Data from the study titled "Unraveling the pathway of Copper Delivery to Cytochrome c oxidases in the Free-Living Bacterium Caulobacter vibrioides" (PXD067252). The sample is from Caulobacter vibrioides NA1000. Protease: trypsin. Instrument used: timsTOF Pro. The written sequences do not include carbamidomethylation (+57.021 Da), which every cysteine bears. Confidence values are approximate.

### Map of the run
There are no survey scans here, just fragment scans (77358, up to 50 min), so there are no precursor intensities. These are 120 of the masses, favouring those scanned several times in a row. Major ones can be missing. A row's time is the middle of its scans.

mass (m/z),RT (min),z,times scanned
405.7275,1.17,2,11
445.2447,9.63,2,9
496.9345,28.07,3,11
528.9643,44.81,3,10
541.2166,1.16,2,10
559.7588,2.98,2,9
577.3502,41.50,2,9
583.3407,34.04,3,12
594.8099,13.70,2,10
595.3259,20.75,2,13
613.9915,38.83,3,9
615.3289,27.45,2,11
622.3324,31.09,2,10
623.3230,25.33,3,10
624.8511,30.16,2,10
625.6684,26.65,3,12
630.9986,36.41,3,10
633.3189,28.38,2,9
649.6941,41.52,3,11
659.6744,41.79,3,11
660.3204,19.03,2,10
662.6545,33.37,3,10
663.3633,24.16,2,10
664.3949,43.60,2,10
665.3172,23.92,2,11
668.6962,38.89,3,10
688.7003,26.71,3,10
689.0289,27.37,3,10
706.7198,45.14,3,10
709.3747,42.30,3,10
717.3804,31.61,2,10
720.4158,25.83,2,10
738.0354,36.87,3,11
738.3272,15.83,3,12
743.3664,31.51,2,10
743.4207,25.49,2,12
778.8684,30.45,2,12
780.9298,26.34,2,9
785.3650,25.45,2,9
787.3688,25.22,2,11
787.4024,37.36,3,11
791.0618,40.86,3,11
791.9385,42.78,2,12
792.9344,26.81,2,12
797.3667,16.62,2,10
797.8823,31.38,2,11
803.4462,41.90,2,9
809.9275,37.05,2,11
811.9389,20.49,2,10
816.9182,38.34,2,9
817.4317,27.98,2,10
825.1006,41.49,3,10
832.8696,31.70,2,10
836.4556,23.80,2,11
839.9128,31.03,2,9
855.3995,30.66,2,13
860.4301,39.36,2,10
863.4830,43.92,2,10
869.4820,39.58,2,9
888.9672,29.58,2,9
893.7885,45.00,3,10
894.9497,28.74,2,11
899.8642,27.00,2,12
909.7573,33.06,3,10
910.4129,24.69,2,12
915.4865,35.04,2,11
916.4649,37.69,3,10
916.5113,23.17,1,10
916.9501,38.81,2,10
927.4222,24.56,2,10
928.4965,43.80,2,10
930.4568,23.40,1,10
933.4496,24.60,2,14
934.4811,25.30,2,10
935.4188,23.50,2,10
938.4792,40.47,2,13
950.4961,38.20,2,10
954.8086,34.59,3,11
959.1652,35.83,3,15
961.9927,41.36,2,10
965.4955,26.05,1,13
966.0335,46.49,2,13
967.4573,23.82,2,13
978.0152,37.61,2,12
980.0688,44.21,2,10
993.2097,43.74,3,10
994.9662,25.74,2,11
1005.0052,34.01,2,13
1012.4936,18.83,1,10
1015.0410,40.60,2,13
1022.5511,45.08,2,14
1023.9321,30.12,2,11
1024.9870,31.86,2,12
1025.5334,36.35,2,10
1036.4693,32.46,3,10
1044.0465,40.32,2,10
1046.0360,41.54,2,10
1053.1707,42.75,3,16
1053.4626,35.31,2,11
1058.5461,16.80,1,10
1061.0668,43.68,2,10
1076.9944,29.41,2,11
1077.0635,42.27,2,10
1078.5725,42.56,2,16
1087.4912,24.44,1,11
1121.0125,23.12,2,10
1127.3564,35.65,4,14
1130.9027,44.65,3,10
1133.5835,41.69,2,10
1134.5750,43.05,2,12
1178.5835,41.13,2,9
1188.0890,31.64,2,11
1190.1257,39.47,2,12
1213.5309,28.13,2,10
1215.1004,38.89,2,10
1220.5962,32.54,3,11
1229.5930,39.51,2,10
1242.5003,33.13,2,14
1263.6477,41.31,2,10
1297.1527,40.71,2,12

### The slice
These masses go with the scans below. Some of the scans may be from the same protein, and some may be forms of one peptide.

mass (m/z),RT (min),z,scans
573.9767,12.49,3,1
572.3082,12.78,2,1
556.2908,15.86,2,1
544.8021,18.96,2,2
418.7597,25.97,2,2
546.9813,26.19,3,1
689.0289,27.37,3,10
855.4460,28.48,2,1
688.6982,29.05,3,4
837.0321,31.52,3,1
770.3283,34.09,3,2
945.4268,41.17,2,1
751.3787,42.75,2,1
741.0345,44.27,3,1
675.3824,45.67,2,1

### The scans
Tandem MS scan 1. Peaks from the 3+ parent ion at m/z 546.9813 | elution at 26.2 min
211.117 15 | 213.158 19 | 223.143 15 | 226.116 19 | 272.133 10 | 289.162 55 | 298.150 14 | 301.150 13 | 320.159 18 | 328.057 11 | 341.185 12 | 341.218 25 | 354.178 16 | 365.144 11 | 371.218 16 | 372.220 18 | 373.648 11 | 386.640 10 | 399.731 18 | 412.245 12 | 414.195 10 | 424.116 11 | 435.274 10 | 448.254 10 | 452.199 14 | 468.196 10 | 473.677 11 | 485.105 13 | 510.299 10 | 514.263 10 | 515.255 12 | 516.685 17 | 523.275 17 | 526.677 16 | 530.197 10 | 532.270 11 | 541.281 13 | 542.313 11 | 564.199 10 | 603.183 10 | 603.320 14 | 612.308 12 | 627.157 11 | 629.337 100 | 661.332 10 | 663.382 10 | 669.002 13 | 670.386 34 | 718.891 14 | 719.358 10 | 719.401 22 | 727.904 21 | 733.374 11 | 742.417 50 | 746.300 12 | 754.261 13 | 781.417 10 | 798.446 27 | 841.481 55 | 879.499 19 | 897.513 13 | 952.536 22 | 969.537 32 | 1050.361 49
Fragment matches: 213.158 is int. VL, 272.133 is y2-NH3, 289.162 is y2, 341.218 is int. VLQ, 354.178 is b4-NH3, 399.731 is b8(2+), 412.245 is y7-H2O(2+), 514.263 is y4-H2O, 515.255 is y4-NH3, 612.308 is y5-NH3, 629.337 is y5, 663.382 is y12(2+), 670.386 is b7, 718.891 is y13-NH3(2+), 742.417 is y6, 781.417 is b8-NH3, 798.446 is b8, 841.481 is y7, 879.499 is b9-H2O, 897.513 is b9, 952.536 is y8-NH3, 969.537 is y8
Possible sequences: {"GKQGSVLQVLPKDNR": 0.90}
Protein: Large ribosomal subunit protein uL24 (rplX, B8H4E5)

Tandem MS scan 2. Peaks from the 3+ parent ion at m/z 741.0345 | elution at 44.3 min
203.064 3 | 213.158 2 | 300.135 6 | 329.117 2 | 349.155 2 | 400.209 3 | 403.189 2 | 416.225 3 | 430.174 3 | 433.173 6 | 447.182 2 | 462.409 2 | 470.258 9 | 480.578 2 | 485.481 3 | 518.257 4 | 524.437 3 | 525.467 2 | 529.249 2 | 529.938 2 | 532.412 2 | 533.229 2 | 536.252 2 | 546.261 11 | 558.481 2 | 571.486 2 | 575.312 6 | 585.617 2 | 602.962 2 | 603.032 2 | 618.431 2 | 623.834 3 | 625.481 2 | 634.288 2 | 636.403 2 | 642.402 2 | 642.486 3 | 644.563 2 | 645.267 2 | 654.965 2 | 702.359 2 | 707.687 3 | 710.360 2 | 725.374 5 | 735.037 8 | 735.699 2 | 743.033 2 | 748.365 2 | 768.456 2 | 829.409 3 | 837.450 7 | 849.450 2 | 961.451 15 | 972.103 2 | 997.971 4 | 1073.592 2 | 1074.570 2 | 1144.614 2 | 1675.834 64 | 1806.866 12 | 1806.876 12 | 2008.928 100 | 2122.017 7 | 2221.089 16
Fragment matches: 213.158 is b2, 546.261 is b5, 575.312 is y5, 634.288 is b12-H2O(2+), 735.037 is prec-H2O(3+), 829.409 is y15-H2O(2+), 837.450 is y7, 961.451 is y17(2+), 1073.592 is y9, 1144.614 is y10, 1675.834 is y15, 1806.866 is y16, 2008.928 is y18, 2122.017 is y19, 2221.089 is prec
Possible sequences: {"VLSDMPMAMTAHVVYTAIDR": 0.90}
Protein: beta-N-acetylhexosaminidase (CCNA_02085, A0A0H3C9G9)

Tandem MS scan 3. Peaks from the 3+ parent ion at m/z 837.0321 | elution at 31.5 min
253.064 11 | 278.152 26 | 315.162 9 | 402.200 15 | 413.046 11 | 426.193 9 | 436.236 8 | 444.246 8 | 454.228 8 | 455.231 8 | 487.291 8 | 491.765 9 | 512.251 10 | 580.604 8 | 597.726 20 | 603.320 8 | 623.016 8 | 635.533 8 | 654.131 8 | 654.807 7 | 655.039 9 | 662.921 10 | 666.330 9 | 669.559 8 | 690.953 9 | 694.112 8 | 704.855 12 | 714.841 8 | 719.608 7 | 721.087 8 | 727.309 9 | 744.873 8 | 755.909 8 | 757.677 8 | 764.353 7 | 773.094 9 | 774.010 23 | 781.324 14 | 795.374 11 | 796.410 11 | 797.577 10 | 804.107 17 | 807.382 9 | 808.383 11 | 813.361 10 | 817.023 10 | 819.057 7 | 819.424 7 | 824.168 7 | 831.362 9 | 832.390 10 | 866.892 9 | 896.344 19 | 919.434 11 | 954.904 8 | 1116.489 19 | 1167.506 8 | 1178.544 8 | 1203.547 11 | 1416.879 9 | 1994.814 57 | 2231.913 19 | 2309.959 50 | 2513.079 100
Fragment matches: 278.152 is y2, 315.162 is b3, 402.200 is b4, 444.246 is int. KDSL, 781.324 is y7, 807.382 is b15(2+), 813.361 is y22(3+), 831.362 is prec-NH3(3+), 896.344 is y8, 1116.489 is b21(2+), 1203.547 is b12, 1994.814 is y18, 2231.913 is b21, 2309.959 is y21
Possible sequences: {"AKDSLSAGCDVVLHCN[Deamidated]GDMAEMK": 0.60}
Protein: beta-N-acetylhexosaminidase (CCNA_02085, A0A0H3C9G9), if the peptide is right

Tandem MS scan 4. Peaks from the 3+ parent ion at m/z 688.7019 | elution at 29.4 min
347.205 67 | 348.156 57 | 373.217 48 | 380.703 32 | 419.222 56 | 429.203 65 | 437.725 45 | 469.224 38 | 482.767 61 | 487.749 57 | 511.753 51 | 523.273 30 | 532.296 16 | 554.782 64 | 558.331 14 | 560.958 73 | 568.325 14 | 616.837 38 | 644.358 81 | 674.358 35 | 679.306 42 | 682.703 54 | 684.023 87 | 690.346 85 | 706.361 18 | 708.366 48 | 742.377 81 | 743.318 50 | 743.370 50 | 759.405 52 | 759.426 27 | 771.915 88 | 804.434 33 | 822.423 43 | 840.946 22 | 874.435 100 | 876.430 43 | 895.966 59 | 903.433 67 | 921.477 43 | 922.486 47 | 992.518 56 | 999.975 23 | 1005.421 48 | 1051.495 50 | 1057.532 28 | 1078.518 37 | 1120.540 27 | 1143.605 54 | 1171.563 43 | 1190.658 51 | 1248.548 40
Fragment matches: 373.217 is y3, 429.203 is y8-NH3(2+), 437.725 is y8(2+), 487.749 is b10-H2O(2+), 558.331 is y5, 682.703 is prec-H2O(3+), 690.346 is b7-H2O, 708.366 is b7, 742.377 is y7-NH3, 759.405 is y7, 771.915 is y15(2+), 822.423 is b8, 874.435 is y8, 921.477 is b9, 922.486 is b9 M+1, 992.518 is b10, 1143.605 is y11, 1190.658 is b12
Possible sequences: {"EAALHVSNVAVVDSNGKPTR": 0.90}
Protein: Large ribosomal subunit protein uL24 (rplX, B8H4E5)

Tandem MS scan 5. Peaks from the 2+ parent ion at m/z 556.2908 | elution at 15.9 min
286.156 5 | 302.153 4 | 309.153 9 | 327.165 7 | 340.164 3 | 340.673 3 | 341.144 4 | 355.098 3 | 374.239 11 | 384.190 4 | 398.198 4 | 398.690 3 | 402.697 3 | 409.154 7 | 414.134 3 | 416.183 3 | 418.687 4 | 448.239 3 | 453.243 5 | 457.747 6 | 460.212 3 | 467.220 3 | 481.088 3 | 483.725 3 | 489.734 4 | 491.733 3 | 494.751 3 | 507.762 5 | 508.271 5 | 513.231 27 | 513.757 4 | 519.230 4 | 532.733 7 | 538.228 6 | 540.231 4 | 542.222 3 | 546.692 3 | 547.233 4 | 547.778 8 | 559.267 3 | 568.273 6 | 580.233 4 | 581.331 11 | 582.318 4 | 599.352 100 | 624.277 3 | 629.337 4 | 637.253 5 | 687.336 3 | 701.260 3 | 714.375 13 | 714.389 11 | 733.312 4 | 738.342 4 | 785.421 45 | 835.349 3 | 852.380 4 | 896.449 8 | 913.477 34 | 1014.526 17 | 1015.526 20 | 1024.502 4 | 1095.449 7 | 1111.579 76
Fragment matches: 309.153 is b3-H2O, 327.165 is b3, 341.144 is int. DPQ, 374.239 is y4, 398.198 is b4, 448.239 is y9-H2O(2+), 453.243 is int. PQGGI, 507.762 is y10(2+), 513.231 is b5, 547.778 is prec-NH3(2+), 582.318 is y6-NH3, 599.352 is y6, 714.375 is y7, 738.342 is b7, 785.421 is y8, 835.349 is b9-NH3, 852.380 is b9, 896.449 is y9-NH3, 913.477 is y9, 1014.526 is y10, 1015.526 is y10 M+1, 1111.579 is prec
Possible sequences: {"PTQADPQGGIK": 0.99}
Protein: Large ribosomal subunit protein uL24 (rplX, B8H4E5)

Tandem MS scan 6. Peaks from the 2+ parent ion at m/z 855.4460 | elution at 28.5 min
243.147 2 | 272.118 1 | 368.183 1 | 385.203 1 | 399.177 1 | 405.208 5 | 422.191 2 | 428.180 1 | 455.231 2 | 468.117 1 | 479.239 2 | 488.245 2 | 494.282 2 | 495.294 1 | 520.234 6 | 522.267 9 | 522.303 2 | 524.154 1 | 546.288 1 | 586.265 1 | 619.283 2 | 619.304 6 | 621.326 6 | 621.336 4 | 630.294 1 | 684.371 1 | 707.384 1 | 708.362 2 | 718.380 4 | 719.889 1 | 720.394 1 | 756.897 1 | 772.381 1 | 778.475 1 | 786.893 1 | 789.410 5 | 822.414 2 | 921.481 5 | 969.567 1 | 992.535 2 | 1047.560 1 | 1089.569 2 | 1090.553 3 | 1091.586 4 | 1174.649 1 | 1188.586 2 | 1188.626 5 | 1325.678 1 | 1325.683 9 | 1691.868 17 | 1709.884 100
Compared with scan 4, this peptide measures about 354.21 Da lighter. Recurring here: that scan's b7, b8, b9 and b10. Moved by the same mass: scan 4's y7 to 405.208 (y4 here), y8 to 520.234 (y5 here), y11 to 789.410 (y8 here).
Fragment matches: 385.203 is b4, 405.208 is y4, 488.245 is b10-NH3(2+), 520.234 is y5, 522.267 is b5, 546.288 is b11(2+), 619.304 is y6, 621.336 is b6, 708.362 is b7, 718.380 is y7, 719.889 is y14(2+), 720.394 is y14(2+) M+1, 772.381 is y8-NH3, 789.410 is y8, 822.414 is b8, 921.481 is b9, 992.535 is b10, 1089.569 is y11, 1091.586 is b11, 1188.626 is y12, 1325.683 is y13, 1709.884 is prec
Possible sequences: {"EAALHVSNVAVVDSNGK": 0.99}
Protein: Large ribosomal subunit protein uL24 (rplX, B8H4E5)

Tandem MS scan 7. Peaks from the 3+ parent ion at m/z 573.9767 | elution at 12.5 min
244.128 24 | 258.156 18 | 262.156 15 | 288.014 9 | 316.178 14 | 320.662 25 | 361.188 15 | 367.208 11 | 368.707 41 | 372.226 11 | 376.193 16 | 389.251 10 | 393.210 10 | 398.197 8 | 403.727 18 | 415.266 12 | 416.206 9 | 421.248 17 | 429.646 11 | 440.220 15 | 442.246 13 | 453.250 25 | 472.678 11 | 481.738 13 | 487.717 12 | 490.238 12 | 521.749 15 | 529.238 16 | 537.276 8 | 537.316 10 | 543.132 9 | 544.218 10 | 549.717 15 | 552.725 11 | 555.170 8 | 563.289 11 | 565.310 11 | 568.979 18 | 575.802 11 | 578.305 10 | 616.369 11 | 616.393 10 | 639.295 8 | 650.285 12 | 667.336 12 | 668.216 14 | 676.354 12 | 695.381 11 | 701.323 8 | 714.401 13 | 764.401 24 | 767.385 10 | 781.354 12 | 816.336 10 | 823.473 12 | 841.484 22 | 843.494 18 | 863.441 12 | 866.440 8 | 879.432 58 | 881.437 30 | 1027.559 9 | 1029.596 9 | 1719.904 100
Fragment matches: 244.128 is y2-NH3, 367.208 is b3, 372.226 is y3-NH3, 389.251 is y3, 421.248 is y8(2+), 440.220 is b8(2+), 537.316 is a5, 565.310 is b5, 578.305 is y11(2+), 616.369 is y6, 764.401 is b7, 841.484 is y8, 879.432 is b8, 1027.559 is y10, 1719.904 is prec
Possible sequences: {"HTKPTQADPQGGIKNK": 0.90}
Protein: Large ribosomal subunit protein uL24 (rplX, B8H4E5)

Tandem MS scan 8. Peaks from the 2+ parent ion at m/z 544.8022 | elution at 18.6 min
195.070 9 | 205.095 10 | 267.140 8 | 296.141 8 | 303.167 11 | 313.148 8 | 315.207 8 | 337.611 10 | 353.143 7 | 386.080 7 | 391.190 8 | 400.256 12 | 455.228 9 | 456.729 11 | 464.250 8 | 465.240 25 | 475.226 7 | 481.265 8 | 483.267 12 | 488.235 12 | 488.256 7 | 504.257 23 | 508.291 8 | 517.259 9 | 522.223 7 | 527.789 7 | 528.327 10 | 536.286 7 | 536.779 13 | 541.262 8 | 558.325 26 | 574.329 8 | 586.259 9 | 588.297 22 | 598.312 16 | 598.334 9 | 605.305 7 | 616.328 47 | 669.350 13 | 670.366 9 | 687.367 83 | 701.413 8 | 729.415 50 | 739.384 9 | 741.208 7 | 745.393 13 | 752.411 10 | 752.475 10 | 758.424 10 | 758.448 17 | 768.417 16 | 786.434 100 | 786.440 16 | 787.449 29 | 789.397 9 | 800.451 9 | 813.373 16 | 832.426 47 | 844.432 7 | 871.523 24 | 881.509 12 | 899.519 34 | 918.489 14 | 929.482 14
Fragment matches: 303.167 is y3, 400.256 is b4, 536.286 is prec-NH3(2+), 558.325 is b6, 588.297 is y6, 669.350 is b7-H2O, 687.367 is b7, 768.417 is b8-H2O, 786.434 is b8, 871.523 is a9, 881.509 is b9-H2O, 899.519 is b9, 918.489 is y9
Possible sequences: {"VAKTTGEVING": 0.99}
Protein: Large ribosomal subunit protein uL24 (rplX, B8H4E5)

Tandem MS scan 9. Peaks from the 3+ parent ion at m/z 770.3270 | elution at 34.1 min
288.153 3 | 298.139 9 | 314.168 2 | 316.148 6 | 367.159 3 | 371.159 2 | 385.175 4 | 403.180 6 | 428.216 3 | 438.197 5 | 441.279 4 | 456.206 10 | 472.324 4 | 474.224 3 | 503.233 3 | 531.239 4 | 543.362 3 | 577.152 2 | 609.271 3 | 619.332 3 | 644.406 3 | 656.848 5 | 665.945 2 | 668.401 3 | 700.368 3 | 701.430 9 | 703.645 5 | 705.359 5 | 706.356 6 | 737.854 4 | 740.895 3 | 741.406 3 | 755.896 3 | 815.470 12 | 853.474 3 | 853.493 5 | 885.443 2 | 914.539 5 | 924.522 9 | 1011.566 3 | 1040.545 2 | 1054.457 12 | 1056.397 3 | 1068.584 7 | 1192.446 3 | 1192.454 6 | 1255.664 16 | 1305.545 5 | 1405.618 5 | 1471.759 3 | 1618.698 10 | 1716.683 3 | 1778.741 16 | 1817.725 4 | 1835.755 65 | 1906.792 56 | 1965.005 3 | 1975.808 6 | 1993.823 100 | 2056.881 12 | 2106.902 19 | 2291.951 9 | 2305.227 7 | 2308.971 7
Fragment matches: 288.153 is a3, 298.139 is b3-H2O, 314.168 is int. DVV, 316.148 is b3, 385.175 is b4-H2O, 403.180 is b4, 456.206 is b5-H2O, 474.224 is b5, 531.239 is b6, 609.271 is y5, 1192.454 is y10, 1305.545 is y11, 1618.698 is y14, 1778.741 is y15, 1817.725 is y16-H2O, 1835.755 is y16, 1906.792 is y17, 1975.808 is y18-H2O, 1993.823 is y18, 2106.902 is y19, 2308.971 is prec
Possible sequences: {"DSLSAGCDVVLHCNGDMAEMK": 0.90}
Protein: beta-N-acetylhexosaminidase (CCNA_02085, A0A0H3C9G9)

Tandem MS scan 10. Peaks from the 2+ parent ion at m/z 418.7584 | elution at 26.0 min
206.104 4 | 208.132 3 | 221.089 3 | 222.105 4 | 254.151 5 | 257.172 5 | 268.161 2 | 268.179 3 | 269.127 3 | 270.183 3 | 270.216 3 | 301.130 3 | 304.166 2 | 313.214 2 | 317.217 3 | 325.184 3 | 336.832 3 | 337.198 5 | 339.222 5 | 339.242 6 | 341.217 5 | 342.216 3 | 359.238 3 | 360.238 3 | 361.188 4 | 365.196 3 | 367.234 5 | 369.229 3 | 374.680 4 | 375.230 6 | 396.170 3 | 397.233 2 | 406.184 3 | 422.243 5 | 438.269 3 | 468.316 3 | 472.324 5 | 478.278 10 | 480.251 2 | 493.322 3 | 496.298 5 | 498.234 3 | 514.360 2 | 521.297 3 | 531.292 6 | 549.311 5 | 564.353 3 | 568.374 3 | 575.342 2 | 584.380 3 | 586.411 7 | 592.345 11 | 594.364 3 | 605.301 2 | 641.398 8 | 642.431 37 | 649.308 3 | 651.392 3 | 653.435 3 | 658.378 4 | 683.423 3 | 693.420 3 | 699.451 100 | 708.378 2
Fragment matches: 337.198 is a4, 341.217 is int. GGLI, 342.216 is y3-NH3, 359.238 is y3, 365.196 is b4, 472.324 is y4, 478.278 is b5, 549.311 is b6, 568.374 is y5-NH3, 642.431 is y6, 699.451 is y7
Possible sequences: {"HGGLIALR": 0.99}
Protein: Serine kinase/phosphatase HprK (hprK, A0A0H3C5G7)

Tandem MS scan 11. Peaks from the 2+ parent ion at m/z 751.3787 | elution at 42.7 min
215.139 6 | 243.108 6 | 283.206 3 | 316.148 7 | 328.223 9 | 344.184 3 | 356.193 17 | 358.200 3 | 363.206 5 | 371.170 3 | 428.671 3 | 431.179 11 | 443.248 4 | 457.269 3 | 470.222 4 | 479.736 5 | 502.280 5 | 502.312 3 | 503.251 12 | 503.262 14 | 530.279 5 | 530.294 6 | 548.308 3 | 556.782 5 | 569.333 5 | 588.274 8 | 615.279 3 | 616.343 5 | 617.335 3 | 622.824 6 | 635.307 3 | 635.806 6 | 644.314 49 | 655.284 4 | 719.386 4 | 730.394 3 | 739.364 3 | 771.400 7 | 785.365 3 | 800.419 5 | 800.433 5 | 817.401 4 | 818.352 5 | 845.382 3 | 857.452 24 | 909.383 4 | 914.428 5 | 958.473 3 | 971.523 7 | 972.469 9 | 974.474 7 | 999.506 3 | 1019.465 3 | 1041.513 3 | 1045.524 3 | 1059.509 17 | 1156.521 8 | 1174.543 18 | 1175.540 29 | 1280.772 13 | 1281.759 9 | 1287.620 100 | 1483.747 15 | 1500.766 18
Fragment matches: -
Possible sequences: no reliable match

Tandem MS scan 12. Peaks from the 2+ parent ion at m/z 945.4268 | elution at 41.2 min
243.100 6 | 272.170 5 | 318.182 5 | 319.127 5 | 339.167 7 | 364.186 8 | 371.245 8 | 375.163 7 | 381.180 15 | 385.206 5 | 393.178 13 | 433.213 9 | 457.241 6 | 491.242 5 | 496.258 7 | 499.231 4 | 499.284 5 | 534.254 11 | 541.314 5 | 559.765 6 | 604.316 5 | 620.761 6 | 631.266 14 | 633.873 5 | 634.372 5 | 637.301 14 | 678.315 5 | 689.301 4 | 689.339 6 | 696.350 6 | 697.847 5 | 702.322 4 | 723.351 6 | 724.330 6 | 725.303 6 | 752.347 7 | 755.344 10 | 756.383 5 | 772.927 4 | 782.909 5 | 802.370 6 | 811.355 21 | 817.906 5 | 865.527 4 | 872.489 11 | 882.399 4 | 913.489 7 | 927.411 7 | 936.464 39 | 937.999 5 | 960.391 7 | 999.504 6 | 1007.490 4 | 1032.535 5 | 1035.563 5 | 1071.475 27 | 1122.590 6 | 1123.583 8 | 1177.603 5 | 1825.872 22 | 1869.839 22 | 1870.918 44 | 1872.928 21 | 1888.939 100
Fragment matches: 381.180 is y3, 534.254 is b5, 631.266 is b6-H2O, 724.330 is y6, 752.347 is y13(2+), 811.355 is y7, 1071.475 is y9
Possible sequences: {"ESIGFDGLLM[Oxidation]SDDLSM[Oxidation]K": 0.90}
Protein: beta-N-acetylhexosaminidase (CCNA_02085, A0A0H3C9G9)

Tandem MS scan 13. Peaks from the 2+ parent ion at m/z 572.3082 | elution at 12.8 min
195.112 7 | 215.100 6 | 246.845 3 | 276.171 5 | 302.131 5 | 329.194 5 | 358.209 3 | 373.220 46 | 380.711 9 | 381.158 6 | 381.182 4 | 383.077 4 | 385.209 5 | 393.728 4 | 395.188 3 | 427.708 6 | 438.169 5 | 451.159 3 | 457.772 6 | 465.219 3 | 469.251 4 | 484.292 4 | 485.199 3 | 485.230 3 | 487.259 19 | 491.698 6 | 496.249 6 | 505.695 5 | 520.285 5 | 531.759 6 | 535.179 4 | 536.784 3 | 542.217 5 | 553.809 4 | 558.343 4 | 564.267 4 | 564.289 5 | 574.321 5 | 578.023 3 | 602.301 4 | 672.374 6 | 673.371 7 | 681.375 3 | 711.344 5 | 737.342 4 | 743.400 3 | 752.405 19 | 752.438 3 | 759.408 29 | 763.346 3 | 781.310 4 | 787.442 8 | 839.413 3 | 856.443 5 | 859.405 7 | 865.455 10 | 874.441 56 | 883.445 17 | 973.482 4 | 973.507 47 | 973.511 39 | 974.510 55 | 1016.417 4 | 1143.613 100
Relative to scan 4, this peptide measures about 920.48 Da lighter. Recurring here: that scan's y3, y5, y7 and y8.
Fragment matches: 276.171 is y2, 373.220 is y3, 385.209 is b4, 484.292 is y4-NH3, 487.259 is y9(2+), 536.784 is y10(2+), 558.343 is y5, 672.374 is y6, 759.408 is y7, 856.443 is y8-H2O, 874.441 is y8, 973.507 is y9, 974.510 is y9 M+1, 1143.613 is prec
Possible sequences: {"AVVDSNGKPTR": 0.99}
Protein: Large ribosomal subunit protein uL24 (rplX, B8H4E5)

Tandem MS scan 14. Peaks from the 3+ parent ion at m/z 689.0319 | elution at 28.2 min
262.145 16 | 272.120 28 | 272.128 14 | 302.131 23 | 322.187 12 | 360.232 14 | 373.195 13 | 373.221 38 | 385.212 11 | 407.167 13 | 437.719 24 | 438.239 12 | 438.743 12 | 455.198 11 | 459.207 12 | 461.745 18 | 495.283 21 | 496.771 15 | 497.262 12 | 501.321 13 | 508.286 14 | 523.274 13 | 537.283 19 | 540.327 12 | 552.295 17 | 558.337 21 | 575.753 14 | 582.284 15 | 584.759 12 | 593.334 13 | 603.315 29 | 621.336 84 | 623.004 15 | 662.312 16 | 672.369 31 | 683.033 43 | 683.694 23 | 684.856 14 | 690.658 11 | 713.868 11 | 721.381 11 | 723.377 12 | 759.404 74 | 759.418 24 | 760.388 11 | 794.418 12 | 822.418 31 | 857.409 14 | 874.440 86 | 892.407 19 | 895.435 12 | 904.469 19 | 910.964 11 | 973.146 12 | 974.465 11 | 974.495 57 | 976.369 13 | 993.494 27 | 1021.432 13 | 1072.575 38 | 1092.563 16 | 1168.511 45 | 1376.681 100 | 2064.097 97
Fragment matches: 272.128 is b3, 322.187 is int. ALH, 373.221 is y3, 385.212 is b4, 437.719 is y8(2+), 496.771 is b10(2+), 501.321 is y4, 537.283 is b11-H2O(2+), 540.327 is y5-H2O, 558.337 is y5, 603.315 is b6-H2O, 621.336 is b6, 672.369 is y6, 683.033 is prec-NH3(3+), 713.868 is y14-NH3(2+), 759.404 is y7, 794.418 is a8, 822.418 is b8, 857.409 is y8-NH3, 874.440 is y8, 904.469 is b9-NH3, 974.495 is b10-H2O, 1072.575 is y10, 2064.097 is prec
Possible sequences: {"EAALHVSNVAVVDSNGKPTR at M+1": 0.60, "EAALHVSN[Deamidated]VAVVDSNGKPTR": 0.25}
Protein: Large ribosomal subunit protein uL24 (rplX, B8H4E5)

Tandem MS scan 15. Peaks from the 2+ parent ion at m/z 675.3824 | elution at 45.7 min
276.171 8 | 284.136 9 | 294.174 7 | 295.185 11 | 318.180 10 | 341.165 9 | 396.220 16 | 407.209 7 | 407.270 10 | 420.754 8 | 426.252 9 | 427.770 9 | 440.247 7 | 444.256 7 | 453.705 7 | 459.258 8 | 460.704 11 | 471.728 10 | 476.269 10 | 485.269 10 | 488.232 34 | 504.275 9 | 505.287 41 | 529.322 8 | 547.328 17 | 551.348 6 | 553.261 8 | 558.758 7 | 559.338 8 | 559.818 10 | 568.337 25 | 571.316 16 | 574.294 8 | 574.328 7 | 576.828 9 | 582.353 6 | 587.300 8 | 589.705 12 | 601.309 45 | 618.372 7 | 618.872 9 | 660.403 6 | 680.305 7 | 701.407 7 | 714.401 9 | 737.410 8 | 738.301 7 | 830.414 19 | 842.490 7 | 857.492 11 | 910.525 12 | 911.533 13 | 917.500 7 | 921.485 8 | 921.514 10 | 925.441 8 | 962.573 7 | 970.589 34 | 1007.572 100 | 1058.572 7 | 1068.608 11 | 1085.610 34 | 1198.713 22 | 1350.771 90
Fragment matches: 276.171 is y2-H2O, 407.270 is y3, 440.247 is b4, 559.818 is y9-NH3(2+), 568.337 is y9(2+), 830.414 is b7, 910.525 is y7, 911.533 is y7 M+1, 1007.572 is y8
Possible sequences: {"DVKPWGFILFK": 0.99}
Protein: beta-N-acetylhexosaminidase (CCNA_02085, A0A0H3C9G9)

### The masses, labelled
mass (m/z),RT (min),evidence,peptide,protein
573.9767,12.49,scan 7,HTKPTQADPQGGIKNK,rplX
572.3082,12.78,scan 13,AVVDSNGKPTR,rplX
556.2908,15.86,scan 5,PTQADPQGGIK,rplX
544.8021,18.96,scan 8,VAKTTGEVING,rplX
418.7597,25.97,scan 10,HGGLIALR,hprK
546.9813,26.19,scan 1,GKQGSVLQVLPKDNR,rplX
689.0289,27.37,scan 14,EAALHVSNVAVVDSNGKPTR at M+1 (uncertain),rplX
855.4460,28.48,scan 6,EAALHVSNVAVVDSNGK,rplX
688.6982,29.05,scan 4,EAALHVSNVAVVDSNGKPTR,rplX
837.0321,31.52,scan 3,AKDSLSAGCDVVLHCN[Deamidated]GDMAEMK (uncertain),"beta-N-acetylhexosaminidase (A0A0H3C9G9), if the peptide is right"
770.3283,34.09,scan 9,DSLSAGCDVVLHCNGDMAEMK,beta-N-acetylhexosaminidase (A0A0H3C9G9)
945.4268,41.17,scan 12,ESIGFDGLLM[Oxidation]SDDLSM[Oxidation]K,beta-N-acetylhexosaminidase (A0A0H3C9G9)
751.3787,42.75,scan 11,unassigned,-
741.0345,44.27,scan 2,VLSDMPMAMTAHVVYTAIDR,beta-N-acetylhexosaminidase (A0A0H3C9G9)
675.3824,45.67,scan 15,DVKPWGFILFK,beta-N-acetylhexosaminidase (A0A0H3C9G9)

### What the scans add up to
- Scans 1, 4, 5, 6, 7, 8, 13 and 14: 7 peptides of Large ribosomal subunit protein uL24 (rplX, B8H4E5). These scans cover residues 20-34, 46-81 and 94-104 of its 104 residues.
- Scans 2, 9, 12 and 15: 4 peptides of beta-N-acetylhexosaminidase (CCNA_02085, A0A0H3C9G9). These scans cover residues 30-40, 212-231, 248-264 and 276-296 of its 345 residues. Scan 3 may belong here too.